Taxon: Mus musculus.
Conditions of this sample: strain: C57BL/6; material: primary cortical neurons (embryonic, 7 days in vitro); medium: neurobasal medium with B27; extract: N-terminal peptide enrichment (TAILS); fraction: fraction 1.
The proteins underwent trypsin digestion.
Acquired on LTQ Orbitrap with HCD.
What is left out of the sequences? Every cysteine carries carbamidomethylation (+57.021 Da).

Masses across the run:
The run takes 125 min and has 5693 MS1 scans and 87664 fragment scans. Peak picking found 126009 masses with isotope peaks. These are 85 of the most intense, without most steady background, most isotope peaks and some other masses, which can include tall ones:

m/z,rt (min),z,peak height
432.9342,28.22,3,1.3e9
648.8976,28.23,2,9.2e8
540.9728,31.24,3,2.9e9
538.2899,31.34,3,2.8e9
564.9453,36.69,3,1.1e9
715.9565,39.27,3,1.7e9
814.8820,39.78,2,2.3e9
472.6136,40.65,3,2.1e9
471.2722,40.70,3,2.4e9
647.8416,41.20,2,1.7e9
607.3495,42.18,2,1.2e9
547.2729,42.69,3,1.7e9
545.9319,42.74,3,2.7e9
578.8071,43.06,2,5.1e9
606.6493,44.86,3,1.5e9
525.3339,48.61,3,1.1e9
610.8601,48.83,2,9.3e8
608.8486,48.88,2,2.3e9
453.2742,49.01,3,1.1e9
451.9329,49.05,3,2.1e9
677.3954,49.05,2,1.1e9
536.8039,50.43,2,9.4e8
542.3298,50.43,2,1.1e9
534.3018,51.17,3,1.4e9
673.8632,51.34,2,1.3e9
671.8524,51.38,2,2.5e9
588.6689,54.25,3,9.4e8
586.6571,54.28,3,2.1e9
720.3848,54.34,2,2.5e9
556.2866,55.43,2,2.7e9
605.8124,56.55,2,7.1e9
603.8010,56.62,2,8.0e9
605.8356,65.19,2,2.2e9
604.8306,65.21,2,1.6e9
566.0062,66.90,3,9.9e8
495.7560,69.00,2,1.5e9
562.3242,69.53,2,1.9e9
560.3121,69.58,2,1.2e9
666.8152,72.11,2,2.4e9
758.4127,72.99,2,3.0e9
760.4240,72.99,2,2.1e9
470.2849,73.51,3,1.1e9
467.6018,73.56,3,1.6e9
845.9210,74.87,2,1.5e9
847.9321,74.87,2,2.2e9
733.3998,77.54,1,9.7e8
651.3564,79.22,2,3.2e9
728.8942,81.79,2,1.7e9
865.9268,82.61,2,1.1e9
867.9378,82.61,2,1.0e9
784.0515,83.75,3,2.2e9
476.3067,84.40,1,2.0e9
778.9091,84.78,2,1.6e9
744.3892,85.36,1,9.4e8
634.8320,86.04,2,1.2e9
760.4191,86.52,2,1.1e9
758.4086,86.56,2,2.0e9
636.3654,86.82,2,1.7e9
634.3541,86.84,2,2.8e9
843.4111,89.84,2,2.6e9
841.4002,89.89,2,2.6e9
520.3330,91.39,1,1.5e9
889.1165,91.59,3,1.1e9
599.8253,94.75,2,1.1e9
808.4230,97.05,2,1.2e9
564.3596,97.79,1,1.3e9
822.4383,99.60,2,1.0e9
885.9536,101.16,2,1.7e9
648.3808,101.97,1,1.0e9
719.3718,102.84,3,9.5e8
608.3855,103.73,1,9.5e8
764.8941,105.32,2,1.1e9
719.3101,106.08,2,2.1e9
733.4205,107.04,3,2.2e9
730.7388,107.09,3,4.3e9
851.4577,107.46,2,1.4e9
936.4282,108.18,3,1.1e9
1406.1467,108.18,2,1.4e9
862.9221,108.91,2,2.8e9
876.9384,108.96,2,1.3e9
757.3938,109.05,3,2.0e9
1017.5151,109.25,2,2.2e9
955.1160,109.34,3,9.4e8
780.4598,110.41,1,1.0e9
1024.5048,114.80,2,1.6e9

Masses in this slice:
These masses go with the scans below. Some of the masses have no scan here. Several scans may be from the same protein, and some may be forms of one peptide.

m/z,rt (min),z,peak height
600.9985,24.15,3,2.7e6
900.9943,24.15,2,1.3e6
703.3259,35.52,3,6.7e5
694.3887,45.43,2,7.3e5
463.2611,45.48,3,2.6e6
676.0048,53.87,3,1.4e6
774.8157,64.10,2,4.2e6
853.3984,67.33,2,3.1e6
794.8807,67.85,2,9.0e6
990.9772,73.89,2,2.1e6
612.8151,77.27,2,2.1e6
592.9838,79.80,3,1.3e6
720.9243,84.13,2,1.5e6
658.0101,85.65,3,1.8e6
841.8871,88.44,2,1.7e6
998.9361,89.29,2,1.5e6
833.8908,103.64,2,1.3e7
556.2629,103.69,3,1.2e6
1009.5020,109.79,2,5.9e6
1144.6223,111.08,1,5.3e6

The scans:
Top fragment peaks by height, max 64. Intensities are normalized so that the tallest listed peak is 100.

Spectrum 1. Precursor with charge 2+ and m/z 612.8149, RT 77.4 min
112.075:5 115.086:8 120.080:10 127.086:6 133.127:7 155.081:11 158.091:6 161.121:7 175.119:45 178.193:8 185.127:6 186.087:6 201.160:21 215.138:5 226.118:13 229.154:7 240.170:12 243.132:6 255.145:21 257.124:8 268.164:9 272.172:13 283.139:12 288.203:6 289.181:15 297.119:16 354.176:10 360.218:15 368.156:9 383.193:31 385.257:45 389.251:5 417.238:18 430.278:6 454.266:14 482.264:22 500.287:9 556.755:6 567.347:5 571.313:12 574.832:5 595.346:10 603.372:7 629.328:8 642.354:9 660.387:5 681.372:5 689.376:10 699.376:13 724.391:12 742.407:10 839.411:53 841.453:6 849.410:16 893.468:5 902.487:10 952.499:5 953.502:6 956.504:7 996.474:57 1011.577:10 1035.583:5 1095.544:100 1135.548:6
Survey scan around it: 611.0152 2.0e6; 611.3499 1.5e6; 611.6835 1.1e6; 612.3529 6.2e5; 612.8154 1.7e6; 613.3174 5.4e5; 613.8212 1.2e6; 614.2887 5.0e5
Matches:
* [Dimethyl]-TVFCMQLAAR (prob. 0.90)
Identified fragments:
120.080: immonium F
158.091: y(1)-NH3+
175.119: y(1)+
201.160: a(2)+
229.154: b(2)+
430.278: y(4)+
689.376: y(6)+
849.410: y(7)+
996.474: y(8)+
1095.544: y(9)+

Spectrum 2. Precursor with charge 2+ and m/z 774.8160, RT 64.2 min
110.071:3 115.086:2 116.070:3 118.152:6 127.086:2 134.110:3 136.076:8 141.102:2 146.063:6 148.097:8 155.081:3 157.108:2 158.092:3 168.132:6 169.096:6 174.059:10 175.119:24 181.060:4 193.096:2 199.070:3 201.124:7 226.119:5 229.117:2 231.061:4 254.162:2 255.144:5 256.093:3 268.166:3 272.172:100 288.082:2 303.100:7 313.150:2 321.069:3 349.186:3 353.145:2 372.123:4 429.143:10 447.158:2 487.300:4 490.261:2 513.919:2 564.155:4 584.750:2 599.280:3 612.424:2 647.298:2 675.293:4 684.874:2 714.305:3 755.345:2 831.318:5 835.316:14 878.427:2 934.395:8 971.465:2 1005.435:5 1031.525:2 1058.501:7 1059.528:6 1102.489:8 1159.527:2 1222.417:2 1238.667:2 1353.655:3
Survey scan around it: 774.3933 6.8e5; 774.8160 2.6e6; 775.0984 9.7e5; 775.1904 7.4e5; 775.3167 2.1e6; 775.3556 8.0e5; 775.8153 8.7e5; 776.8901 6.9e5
Matches:
* [Acetyl]-MESGPAVCCQDPR (prob. 0.99)
Identified fragments:
127.086: int(GP-CO)
141.102: int(PA-CO)
146.063: a(1)+
155.081: int(GP)
157.108: y(1)-H2O+
158.092: y(1)-NH3+
169.096: int(PA)
174.059: b(1)+
175.119: y(1)+
226.119: int(GPA)
254.162: y(2)-H2O+
255.144: y(2)-NH3+
268.166: int(PAV)
272.172: y(2)+
303.100: b(2)+
313.150: int(SGPA)
321.069: int(CC)
372.123: b(3)-H2O+
429.143: b(4)-H2O+
447.158: b(4)+
564.155: int(CCQD)
675.293: y(5)+
714.305: b(7)+
835.316: y(6)+
934.395: y(7)+
1005.435: y(8)+
1102.489: y(9)+

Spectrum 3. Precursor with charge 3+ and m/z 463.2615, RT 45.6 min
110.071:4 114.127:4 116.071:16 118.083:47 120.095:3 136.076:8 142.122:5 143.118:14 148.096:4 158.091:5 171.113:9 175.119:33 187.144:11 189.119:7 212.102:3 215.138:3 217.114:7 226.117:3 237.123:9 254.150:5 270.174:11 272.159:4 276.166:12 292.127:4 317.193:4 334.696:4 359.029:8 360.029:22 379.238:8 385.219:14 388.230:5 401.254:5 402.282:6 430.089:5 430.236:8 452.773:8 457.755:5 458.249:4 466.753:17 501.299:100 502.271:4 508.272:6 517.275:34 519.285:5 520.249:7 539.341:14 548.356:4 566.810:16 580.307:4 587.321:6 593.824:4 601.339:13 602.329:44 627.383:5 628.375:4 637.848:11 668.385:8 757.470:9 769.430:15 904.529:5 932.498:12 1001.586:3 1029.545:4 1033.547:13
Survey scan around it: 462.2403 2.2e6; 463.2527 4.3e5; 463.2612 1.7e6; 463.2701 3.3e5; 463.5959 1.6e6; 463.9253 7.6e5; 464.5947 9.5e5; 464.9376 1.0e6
Matches:
* ITGDPFK[Dimethyl]VQQAR (prob. 0.90)
Identified fragments:
158.091: y(1)-NH3+
175.119: y(1)+
187.144: a(2)+
215.138: b(2)+
254.150: b(3)-H2O+
272.159: b(3)+
379.238: y(6)++
385.219: b(7)-H2O++
401.254: int(PFK[Dimethyl])
452.773: y(7)++
501.299: y(8)++
502.271: y(4)+
587.321: y(10)++
601.339: y(5)+
637.848: y(11)++
757.470: y(6)+
769.430: b(7)-H2O+
904.529: y(7)+
1001.586: y(8)+

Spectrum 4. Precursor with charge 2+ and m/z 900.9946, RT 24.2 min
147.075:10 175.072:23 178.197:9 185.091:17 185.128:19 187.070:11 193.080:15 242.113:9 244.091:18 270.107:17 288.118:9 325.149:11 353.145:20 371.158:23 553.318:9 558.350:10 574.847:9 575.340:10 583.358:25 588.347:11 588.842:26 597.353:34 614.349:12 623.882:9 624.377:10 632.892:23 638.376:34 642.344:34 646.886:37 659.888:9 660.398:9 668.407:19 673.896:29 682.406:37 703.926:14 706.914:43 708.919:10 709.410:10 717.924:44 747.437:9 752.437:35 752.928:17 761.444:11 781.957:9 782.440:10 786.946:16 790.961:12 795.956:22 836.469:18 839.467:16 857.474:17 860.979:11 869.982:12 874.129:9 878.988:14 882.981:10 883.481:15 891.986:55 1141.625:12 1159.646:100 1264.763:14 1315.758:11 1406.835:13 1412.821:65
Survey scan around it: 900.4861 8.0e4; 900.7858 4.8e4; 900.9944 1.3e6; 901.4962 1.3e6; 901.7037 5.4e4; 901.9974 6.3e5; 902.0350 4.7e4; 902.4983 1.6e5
Matches:
* EGTTPK[Dimethyl]PK[Dimethyl]RAAVAASSSS (prob. 0.85)
Identified fragments:
175.072: y(2)-H2O+
187.070: b(2)+
193.080: y(2)+
270.107: b(3)-H2O+
288.118: b(3)+
371.158: b(4)-H2O+
553.318: b(10)-NH3++
588.347: b(11)-H2O++
588.842: b(11)-NH3++
597.353: b(11)++
614.349: a(6)+
638.376: b(12)-NH3++
642.344: b(6)+
646.886: b(12)++
673.896: b(13)-NH3++
682.406: b(13)++
706.914: y(14)++
708.919: b(14)-H2O++
709.410: b(14)-NH3++
717.924: b(14)++
752.437: b(15)-H2O++
752.928: b(15)-NH3++
761.444: b(15)++
795.956: b(16)-H2O++
836.469: y(17)++
839.467: b(17)-H2O++
891.986: p-H2O++
1141.625: y(12)-H2O+
1159.646: y(12)+
1315.758: y(13)+
1412.821: y(14)+

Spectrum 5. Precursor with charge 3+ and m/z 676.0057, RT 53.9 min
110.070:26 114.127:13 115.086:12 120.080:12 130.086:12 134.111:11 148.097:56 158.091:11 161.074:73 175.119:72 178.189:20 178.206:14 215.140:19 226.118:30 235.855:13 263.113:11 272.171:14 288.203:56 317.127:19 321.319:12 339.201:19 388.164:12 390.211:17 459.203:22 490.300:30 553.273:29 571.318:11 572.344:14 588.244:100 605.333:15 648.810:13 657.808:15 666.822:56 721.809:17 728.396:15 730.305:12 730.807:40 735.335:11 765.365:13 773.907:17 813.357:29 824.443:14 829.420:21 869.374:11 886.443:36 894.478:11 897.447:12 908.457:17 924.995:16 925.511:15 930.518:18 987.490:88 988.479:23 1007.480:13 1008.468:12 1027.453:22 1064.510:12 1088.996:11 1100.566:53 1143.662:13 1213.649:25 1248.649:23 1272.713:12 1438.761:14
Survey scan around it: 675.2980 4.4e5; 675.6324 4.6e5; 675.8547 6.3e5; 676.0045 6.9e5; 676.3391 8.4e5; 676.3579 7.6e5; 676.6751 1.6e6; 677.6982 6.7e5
Matches:
* [Dimethyl]-CQAAEPQIITGSHDTTIR (prob. 0.90)
Identified fragments:
110.070: immonium H
158.091: y(1)-NH3+
161.074: a(1)+
175.119: y(1)+
215.140: int(IT)
226.118: int(PQ)
288.203: y(2)+
317.127: b(2)+
339.201: int(PQI)
388.164: b(3)+
459.203: b(4)+
490.300: y(4)+
588.244: b(5)+
605.333: y(5)+
813.357: b(7)+
829.420: y(7)+
886.443: y(8)+
987.490: y(9)+
1100.566: y(10)+
1213.649: y(11)+
1438.761: y(13)+

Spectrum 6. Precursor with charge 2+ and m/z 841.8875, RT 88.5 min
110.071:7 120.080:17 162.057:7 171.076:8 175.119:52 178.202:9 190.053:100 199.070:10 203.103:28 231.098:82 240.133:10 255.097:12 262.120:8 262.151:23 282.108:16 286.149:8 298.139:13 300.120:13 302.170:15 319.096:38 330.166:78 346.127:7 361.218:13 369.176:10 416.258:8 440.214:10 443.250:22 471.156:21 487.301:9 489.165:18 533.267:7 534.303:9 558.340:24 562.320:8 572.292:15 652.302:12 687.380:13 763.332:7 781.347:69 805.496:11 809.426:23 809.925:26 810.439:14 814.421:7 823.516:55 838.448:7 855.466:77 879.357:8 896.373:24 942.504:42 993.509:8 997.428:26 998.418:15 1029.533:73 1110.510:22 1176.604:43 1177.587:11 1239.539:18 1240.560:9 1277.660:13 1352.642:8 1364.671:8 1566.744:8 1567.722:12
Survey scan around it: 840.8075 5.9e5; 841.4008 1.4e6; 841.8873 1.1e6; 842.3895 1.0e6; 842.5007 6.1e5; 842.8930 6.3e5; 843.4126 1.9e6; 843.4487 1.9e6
Matches:
* [Acetyl]-M[Oxidation]ESTFSSPAEAALQR (prob. 0.99)
Identified fragments:
120.080: immonium F
162.057: a(1)+
175.119: y(1)+
190.053: b(1)+
255.097: b(2)-CH4SO+
286.149: y(2)-NH3+
298.139: int(PAE)
319.096: b(2)+
369.176: int(PAEA)
416.258: y(3)+
440.214: int(PAEAA)
487.301: y(4)+
489.165: b(4)-H2O+
558.340: y(5)+
687.380: y(6)+
838.448: y(8)-NH3+
855.466: y(8)+
942.504: y(9)+
1029.533: y(10)+
1176.604: y(11)+
1277.660: y(12)+
1364.671: y(13)+

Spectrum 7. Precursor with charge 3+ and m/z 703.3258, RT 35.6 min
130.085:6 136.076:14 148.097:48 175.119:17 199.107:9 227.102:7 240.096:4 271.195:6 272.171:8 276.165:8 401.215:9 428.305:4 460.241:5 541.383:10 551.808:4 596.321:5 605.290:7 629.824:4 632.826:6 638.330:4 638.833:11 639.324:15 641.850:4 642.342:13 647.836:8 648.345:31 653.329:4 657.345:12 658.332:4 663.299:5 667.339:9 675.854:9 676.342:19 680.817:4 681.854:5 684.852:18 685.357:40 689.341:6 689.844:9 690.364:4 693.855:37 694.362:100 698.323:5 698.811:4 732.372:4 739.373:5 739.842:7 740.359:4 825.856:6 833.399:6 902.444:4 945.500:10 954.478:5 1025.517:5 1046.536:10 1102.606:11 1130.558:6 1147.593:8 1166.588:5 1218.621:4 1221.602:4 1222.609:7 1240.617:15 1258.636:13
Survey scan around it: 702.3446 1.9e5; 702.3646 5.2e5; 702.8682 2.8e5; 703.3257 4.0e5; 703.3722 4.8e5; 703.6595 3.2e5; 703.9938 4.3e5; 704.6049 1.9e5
Matches:
* ESPESDTGSATTSSDDIK[Dimethyl]PR (prob. 0.40)
Identified fragments:
175.119: y(1)+
271.195: y(4)++
272.171: y(2)+
428.305: y(3)+
541.383: y(4)+
653.329: y(12)++
681.854: y(13)++
732.372: y(14)++
833.399: y(16)++
945.500: y(8)+
1046.536: y(9)+
1130.558: y(10)-NH3+
1147.593: y(10)+
1218.621: y(11)+

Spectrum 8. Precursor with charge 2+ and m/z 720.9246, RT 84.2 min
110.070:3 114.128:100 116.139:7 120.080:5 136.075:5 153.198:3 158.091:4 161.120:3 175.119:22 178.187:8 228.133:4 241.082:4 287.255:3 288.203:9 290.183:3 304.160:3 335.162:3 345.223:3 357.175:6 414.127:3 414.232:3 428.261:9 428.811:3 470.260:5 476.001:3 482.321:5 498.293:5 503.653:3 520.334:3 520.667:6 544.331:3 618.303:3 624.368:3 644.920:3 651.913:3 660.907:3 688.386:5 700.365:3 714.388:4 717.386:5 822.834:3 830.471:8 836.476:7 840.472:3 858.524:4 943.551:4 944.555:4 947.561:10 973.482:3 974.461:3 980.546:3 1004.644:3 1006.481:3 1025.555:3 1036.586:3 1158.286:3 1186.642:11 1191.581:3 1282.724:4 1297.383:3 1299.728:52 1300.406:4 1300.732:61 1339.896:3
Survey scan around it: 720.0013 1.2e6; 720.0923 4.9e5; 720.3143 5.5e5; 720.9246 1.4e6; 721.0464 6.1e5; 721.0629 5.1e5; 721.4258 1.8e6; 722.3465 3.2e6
Matches:
* [Dimethyl]-IINELILTAQER (prob. 0.90)
Identified fragments:
114.128: a(1)+
158.091: y(1)-NH3+
175.119: y(1)+
228.133: int(IN)
304.160: y(2)+
357.175: int(INE)
414.232: int(LTAQ)
470.260: int(INEL)
498.293: b(4)+
700.365: y(6)-NH3+
717.386: y(6)+
830.471: y(7)+
943.551: y(8)+
944.555: y(8)+ isotope
1186.642: y(10)+
1282.724: y(11)-NH3+
1299.728: y(11)+
1300.732: y(11)+ isotope

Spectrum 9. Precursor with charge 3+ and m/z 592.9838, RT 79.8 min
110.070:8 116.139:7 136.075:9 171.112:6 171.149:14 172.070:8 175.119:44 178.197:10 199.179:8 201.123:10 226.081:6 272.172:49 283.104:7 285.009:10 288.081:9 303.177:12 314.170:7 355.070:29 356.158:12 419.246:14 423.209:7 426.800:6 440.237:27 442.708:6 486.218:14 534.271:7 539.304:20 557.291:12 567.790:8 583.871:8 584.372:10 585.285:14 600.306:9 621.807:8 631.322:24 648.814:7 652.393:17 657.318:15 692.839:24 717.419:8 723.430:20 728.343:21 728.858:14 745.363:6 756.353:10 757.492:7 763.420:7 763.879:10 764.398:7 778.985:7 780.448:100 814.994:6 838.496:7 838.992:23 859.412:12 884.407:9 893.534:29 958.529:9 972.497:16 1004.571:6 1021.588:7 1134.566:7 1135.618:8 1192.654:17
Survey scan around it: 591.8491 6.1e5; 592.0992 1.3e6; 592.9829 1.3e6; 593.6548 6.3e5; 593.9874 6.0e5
Matches: none found

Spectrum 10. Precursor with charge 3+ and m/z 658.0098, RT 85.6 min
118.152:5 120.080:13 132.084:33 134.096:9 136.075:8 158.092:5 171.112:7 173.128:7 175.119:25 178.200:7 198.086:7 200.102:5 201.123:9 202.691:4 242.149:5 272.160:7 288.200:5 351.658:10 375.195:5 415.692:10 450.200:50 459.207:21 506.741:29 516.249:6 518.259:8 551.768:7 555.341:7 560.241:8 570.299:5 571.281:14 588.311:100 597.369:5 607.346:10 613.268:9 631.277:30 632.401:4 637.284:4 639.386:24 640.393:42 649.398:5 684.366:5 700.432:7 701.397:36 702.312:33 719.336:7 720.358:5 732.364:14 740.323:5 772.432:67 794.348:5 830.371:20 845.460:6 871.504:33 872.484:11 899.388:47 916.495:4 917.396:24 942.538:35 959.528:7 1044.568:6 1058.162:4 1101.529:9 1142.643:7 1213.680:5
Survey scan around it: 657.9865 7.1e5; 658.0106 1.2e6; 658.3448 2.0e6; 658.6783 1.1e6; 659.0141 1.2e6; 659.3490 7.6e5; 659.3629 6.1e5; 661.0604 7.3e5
Matches:
* [Dimethyl]-MPSESAAQSLAVALPSQTR (prob. 0.90)
Identified fragments:
132.084: a(1)+
158.092: y(1)-NH3+
171.112: int(AV)
173.128: int(SL-CO)
175.119: y(1)+
200.102: int(AQ)
201.123: int(SL)
242.149: int(AVA)
272.160: int(SLA)
560.241: b(5)+
570.299: y(5)-H2O+
571.281: y(5)-NH3+
588.311: y(5)+
613.268: b(6)-H2O+
631.277: b(6)+
684.366: y(6)-NH3+
701.397: y(6)+
702.312: b(7)+
772.432: y(7)+
830.371: b(8)+
871.504: y(8)+
899.388: b(9)-H2O+
917.396: b(9)+
942.538: y(9)+
1101.529: b(11)+
1142.643: y(11)+

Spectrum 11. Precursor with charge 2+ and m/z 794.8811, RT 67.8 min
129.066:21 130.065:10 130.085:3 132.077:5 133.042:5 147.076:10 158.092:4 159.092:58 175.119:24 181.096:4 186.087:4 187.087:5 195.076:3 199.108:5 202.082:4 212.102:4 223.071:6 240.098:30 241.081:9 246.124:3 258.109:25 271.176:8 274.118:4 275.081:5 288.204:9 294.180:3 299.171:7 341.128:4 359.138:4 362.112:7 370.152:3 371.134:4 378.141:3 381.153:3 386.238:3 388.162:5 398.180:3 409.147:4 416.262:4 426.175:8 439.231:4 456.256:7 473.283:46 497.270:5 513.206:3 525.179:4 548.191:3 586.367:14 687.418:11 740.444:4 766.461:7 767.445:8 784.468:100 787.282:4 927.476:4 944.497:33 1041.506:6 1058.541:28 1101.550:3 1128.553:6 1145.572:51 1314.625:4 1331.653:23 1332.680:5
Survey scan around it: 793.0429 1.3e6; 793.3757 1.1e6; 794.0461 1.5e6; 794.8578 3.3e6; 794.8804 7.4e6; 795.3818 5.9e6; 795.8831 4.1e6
Matches:
* EQWSNCPTIGQIR (prob. 0.99)
Identified fragments:
133.042: immonium C(cam)
158.092: y(1)-NH3+
159.092: immonium W
175.119: y(1)+
181.096: int(PT-H2O)
186.087: int(GQ)
199.108: int(PT)
202.082: int(SN)
240.098: b(2)-H2O+
241.081: b(2)-NH3+
246.124: int(WS-CO)
258.109: b(2)+
271.176: y(2)-NH3+
274.118: int(WS)
275.081: int(NC)
288.204: y(2)+
299.171: int(IGQ)
341.128: int(CPT-H2O)
359.138: int(CPT)
362.112: int(SNC)
370.152: int(WSN-H2O)
388.162: int(WSN)
416.262: y(3)+
426.175: b(3)-H2O+
456.256: y(4)-NH3+
473.283: y(4)+
497.270: int(PTIGQ)
513.206: b(4)-H2O+
548.191: int(WSNC)
586.367: y(5)+
687.418: y(6)+
766.461: y(7)-H2O+
767.445: y(7)-NH3+
784.468: y(7)+
787.282: b(6)-H2O+
927.476: y(8)-NH3+
944.497: y(8)+
1041.506: y(9)-NH3+
1058.541: y(9)+
1128.553: y(10)-NH3+
1145.572: y(10)+
1314.625: y(11)-NH3+
1331.653: y(11)+

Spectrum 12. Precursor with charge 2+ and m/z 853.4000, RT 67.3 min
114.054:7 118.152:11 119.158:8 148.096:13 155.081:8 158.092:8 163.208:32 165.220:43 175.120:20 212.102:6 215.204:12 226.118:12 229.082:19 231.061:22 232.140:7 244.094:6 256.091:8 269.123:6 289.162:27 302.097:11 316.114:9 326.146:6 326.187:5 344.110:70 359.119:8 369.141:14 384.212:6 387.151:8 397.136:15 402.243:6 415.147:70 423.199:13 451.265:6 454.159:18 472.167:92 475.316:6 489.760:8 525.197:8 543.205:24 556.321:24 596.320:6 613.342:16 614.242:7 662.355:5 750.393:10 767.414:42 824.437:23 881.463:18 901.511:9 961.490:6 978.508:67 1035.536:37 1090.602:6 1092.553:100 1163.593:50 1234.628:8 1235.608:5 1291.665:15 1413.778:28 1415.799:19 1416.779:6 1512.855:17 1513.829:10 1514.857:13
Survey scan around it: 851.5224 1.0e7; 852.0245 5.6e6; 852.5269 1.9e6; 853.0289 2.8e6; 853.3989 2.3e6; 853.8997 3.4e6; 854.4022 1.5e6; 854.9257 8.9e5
Matches:
* [Acetyl]-ADDAGAAGGPGGPGGPGLGGR (prob. 0.99)
Identified fragments:
114.054: b(1)+
155.081: int(GP)
158.092: y(1)-NH3+
175.120: y(1)+
212.102: int(GGP)
229.082: b(2)+
231.061: int(DD)
232.140: y(2)+
244.094: int(DAG)
269.123: int(GGPG)
289.162: y(3)+
302.097: int(DDA)
316.114: a(3)+
344.110: b(3)+
359.119: int(DDAG)
387.151: a(4)+
397.136: b(4)-H2O+
402.243: y(4)+
415.147: b(4)+
423.199: int(PGGPGG)
454.159: b(5)-H2O+
472.167: b(5)+
489.760: y(12)++
525.197: b(6)-H2O+
543.205: b(6)+
556.321: y(6)+
596.320: y(7)-NH3+
613.342: y(7)+
614.242: b(7)+
750.393: y(9)-NH3+
767.414: y(9)+
824.437: y(10)+
881.463: y(11)+
961.490: y(12)-NH3+
978.508: y(12)+
1035.536: y(13)+
1092.553: y(14)+
1163.593: y(15)+
1234.628: y(16)+
1291.665: y(17)+

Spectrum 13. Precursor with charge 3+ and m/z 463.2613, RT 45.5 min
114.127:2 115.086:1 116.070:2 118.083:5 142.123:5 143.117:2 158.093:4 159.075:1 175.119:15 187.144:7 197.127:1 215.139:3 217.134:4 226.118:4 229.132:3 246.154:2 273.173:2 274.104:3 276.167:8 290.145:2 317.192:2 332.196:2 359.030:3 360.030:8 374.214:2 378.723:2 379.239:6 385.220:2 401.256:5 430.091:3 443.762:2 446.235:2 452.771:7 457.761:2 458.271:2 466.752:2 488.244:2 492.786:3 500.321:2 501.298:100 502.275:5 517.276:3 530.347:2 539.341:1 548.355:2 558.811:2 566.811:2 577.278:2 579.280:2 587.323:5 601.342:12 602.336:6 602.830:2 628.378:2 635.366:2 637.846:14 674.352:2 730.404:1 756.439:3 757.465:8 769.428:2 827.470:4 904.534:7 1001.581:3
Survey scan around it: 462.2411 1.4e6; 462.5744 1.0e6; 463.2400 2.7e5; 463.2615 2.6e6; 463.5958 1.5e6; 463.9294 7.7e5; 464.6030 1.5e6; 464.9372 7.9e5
The same precursor as scan 3 and at about the same time. The peaks in common include scan 3's y(6)+, y(6)++, y(7)+, y(7)++, y(8)+, y(8)++, y(10)++ and y(11)++.
Matches:
* ITGDPFK[Dimethyl]VQQAR (prob. 0.90)
Identified fragments:
158.093: y(1)-NH3+
159.075: int(TG)
175.119: y(1)+
187.144: a(2)+
197.127: b(2)-H2O+
215.139: b(2)+
229.132: y(2)-NH3+
246.154: y(2)+
274.104: int(TGD)
374.214: y(3)+
379.239: y(6)++
385.220: b(7)-H2O++
401.256: int(PFK[Dimethyl])
452.771: y(7)++
492.786: y(8)-NH3++
500.321: int(PFK[Dimethyl]V)
501.298: y(8)++
502.275: y(4)+
558.811: y(9)++
587.323: y(10)++
601.342: y(5)+
628.378: int(PFK[Dimethyl]VQ)
637.846: y(11)++
756.439: int(PFK[Dimethyl]VQQ)
757.465: y(6)+
769.428: b(7)-H2O+
904.534: y(7)+
1001.581: y(8)+

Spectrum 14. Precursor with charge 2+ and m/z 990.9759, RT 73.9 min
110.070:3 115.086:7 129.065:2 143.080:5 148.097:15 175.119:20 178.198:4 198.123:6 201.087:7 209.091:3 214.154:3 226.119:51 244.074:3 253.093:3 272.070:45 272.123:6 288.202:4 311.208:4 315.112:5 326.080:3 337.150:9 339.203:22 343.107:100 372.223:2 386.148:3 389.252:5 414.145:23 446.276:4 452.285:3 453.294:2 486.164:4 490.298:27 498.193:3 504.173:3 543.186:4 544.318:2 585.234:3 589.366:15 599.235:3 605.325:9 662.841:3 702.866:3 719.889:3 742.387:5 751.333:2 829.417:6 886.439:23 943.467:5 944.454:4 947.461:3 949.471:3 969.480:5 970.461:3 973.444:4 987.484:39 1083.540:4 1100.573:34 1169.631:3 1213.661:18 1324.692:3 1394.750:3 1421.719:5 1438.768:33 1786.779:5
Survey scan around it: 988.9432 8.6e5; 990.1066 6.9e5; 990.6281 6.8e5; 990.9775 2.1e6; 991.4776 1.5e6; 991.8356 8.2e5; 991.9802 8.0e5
Compared with scan 5, the neutral mass is about 45.06 Da lighter. Recurring here: that scan's y(4)+, y(5)+, y(7)+, y(8)+, y(9)+, y(10)+, y(11)+ and y(13)+. Shifted by that mass: scan 5's b(2)+ to 272.070, b(3)+ to 343.107, b(4)+ to 414.145, b(5)+ to 543.186.
Matches:
* CQ[Ammonia-loss]AAEPQIITGSHDTTIR (prob. 0.75)
Identified fragments:
110.070: immonium H
115.086: int(AA-CO)
143.080: int(AA)
175.119: y(1)+
198.123: int(PQ-CO)
201.087: int(AE)
226.119: int(PQ)
244.074: a(2)+
253.093: int(HD)
272.070: b(2)+
272.123: int(AAE)
288.202: y(2)+
315.112: a(3)+
326.080: b(3)-NH3+
339.203: int(PQI)
343.107: b(3)+
372.223: y(3)-NH3+
386.148: a(4)+
389.252: y(3)+
414.145: b(4)+
452.285: int(PQII)
490.298: y(4)+
543.186: b(5)+
605.325: y(5)+
662.841: y(12)-NH3++
719.889: y(13)++
742.387: y(6)+
829.417: y(7)+
886.439: y(8)+
969.480: y(9)-H2O+
970.461: y(9)-NH3+
987.484: y(9)+
1083.540: y(10)-NH3+
1100.573: y(10)+
1213.661: y(11)+
1324.692: y(12)-NH3+
1438.768: y(13)+

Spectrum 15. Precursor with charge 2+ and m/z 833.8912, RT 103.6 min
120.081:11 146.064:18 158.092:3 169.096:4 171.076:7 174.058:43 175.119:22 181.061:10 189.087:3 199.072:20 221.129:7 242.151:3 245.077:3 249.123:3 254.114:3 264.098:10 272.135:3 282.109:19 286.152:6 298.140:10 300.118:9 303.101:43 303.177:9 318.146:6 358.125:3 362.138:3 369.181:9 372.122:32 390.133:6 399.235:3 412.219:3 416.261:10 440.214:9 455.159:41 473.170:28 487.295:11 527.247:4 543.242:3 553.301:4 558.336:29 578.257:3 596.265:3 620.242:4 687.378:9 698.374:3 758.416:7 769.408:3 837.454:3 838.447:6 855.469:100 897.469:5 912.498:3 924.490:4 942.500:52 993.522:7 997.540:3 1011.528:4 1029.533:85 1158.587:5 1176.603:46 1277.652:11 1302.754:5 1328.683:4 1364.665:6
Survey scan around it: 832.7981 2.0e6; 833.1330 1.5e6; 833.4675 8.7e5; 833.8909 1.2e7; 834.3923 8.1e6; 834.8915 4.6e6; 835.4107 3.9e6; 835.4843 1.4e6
Compared with scan 6, the neutral mass is about 15.99 Da lighter. The peaks in common include scan 6's y(4)+, y(5)+, y(6)+, y(8)+, y(9)+, y(10)+, y(11)+ and y(12)+. Moved by the same mass: that scan's b(1)+ to 174.058, b(2)+ to 303.101.
Matches:
* [Acetyl]-MESTFSSPAEAALQR (prob. 0.99)
Identified fragments:
120.081: immonium F
146.064: a(1)+
158.092: y(1)-NH3+
169.096: int(PA)
171.076: int(ST-H2O)
174.058: b(1)+
175.119: y(1)+
189.087: int(ST)
221.129: int(TF-CO)
242.151: int(LQ)
249.123: int(TF)
286.152: y(2)-NH3+
298.140: int(PAE)
303.101: b(2)+
303.177: y(2)+
362.138: a(3)+
372.122: b(3)-H2O+
390.133: b(3)+
399.235: y(3)-NH3+
416.261: y(3)+
440.214: int(PAEAA)
473.170: b(4)-H2O+
487.295: y(4)+
553.301: int(PAEAAL)
558.336: y(5)+
620.242: b(5)-H2O+
687.378: y(6)+
758.416: y(7)+
837.454: y(8)-H2O+
838.447: y(8)-NH3+
855.469: y(8)+
924.490: y(9)-H2O+
942.500: y(9)+
1011.528: y(10)-H2O+
1029.533: y(10)+
1158.587: y(11)-H2O+
1176.603: y(11)+
1277.652: y(12)+

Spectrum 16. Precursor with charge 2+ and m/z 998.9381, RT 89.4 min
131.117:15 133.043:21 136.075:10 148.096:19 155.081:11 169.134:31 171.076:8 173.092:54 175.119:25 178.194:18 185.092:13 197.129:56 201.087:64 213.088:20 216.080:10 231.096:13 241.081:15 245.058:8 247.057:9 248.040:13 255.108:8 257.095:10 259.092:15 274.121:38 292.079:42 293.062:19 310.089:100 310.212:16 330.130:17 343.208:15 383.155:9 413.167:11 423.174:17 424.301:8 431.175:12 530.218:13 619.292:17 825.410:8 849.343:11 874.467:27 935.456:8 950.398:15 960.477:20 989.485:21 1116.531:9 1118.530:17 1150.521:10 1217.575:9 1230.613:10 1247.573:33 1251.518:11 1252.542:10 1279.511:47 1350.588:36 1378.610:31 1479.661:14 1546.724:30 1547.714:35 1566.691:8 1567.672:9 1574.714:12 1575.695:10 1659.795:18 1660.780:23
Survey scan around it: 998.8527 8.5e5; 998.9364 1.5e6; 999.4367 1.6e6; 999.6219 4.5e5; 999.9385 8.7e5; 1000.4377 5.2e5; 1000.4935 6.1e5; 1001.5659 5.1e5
Matches:
* AEETSTMEEDRVPVICM (prob. 0.99)
Identified fragments:
133.043: immonium C(cam)
173.092: a(2)+
201.087: b(2)+
292.079: y(2)-H2O+
310.089: y(2)+
310.212: int(PVI)
330.130: b(3)+
413.167: b(4)-H2O+
423.174: y(3)+
431.175: b(4)+
530.218: int(EEDR)
619.292: y(5)+
874.467: y(7)+
989.485: y(8)+
1118.530: y(9)+
1247.573: y(10)+
1251.518: a(11)+
1279.511: b(11)+
1378.610: y(11)+
1479.661: y(12)+
1566.691: y(13)+
1574.714: b(14)+

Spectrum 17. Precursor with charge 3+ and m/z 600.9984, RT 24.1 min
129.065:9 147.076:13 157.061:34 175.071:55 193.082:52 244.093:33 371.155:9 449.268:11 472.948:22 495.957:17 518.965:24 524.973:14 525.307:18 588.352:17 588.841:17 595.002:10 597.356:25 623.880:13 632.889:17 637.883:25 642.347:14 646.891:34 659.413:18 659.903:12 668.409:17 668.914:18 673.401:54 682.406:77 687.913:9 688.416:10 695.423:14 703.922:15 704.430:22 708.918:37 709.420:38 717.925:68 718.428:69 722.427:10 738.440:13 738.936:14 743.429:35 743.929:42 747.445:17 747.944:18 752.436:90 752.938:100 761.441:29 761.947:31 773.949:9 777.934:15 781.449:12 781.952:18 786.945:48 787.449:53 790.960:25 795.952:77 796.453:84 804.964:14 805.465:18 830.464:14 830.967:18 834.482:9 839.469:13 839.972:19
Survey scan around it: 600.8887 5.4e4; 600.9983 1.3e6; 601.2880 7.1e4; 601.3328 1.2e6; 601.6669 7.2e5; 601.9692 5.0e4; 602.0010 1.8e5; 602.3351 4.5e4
Matches:
* EGTTPK[Dimethyl]PK[Dimethyl]RAAVAASSSS (prob. 0.30)
Identified fragments:
175.071: y(2)-H2O+
193.082: y(2)+
371.155: b(4)-H2O+
588.352: b(11)-H2O++
588.841: b(11)-NH3++
595.002: p-H2O+++
597.356: b(11)++
637.883: b(12)-H2O++
642.347: b(6)+
646.891: b(12)++
673.401: b(13)-H2O++
682.406: b(13)++
708.918: b(14)-H2O++
709.420: b(14)-NH3++
717.925: b(14)++
718.428: b(14)++ isotope
752.436: b(15)-H2O++
752.938: b(15)-NH3++
761.441: b(15)++
761.947: b(15)++ isotope
795.952: b(16)-H2O++
796.453: b(16)-NH3++
804.964: b(16)++
805.465: b(16)++ isotope
839.469: b(17)-H2O++
839.972: b(17)-H2O++ isotope

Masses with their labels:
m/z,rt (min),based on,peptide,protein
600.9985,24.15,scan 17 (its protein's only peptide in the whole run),EGTTPK[Dimethyl]PK[Dimethyl]RAAVAASSSS (only a guess),"Rpl37, if the peptide is right (rests on one peptide)"
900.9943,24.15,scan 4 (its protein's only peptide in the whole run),EGTTPK[Dimethyl]PK[Dimethyl]RAAVAASSSS,Rpl37 (rests on one peptide)
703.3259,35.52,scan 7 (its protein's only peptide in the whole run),ESPESDTGSATTSSDDIK[Dimethyl]PR (only a guess),"Btbd8, if the peptide is right (rests on one peptide)"
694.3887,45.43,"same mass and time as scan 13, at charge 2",ITGDPFK[Dimethyl]VQQAR,Fubp3
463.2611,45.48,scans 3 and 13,ITGDPFK[Dimethyl]VQQAR,Fubp3
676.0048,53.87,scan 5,[Dimethyl]-CQAAEPQIITGSHDTTIR,Plrg1
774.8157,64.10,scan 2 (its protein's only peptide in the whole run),[Acetyl]-MESGPAVCCQDPR,Camkk1 (rests on one peptide)
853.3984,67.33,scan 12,[Acetyl]-ADDAGAAGGPGGPGGPGLGGR,Rps2
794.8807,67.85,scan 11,EQWSNCPTIGQIR,Ctsb
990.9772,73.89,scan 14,CQ[Ammonia-loss]AAEPQIITGSHDTTIR (uncertain),"Plrg1, if the peptide is right"
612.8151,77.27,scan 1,[Dimethyl]-TVFCMQLAAR,Rbm39
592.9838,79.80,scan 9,unknown,-
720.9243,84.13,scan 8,[Dimethyl]-IINELILTAQER,Fubp3
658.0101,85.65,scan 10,[Dimethyl]-MPSESAAQSLAVALPSQTR,Plrg1
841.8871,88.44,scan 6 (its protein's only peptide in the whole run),[Acetyl]-M[Oxidation]ESTFSSPAEAALQR,Dph2 (rests on one peptide)
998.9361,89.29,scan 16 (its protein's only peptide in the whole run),AEETSTMEEDRVPVICM,Maf1 (rests on one peptide)
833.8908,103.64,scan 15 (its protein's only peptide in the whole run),[Acetyl]-MESTFSSPAEAALQR,Dph2 (rests on one peptide)
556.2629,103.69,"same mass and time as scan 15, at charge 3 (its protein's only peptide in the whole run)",[Acetyl]-MESTFSSPAEAALQR,Dph2 (rests on one peptide)
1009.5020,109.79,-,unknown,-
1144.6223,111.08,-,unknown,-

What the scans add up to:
- Scans 3, 8 and 13: 2 peptides of Far upstream element (FUSE) binding protein 3 (Fubp3, Q3TIX6). These scans cover residues 214-225 and 316-327 of its 575 residues.
- Scans 5 and 10: 2 peptides of Pleiotropic regulator 1 (Plrg1, Q922V4). These scans cover residues 117-135 and 337-354 of its 513 residues. Scan 14 may belong here too.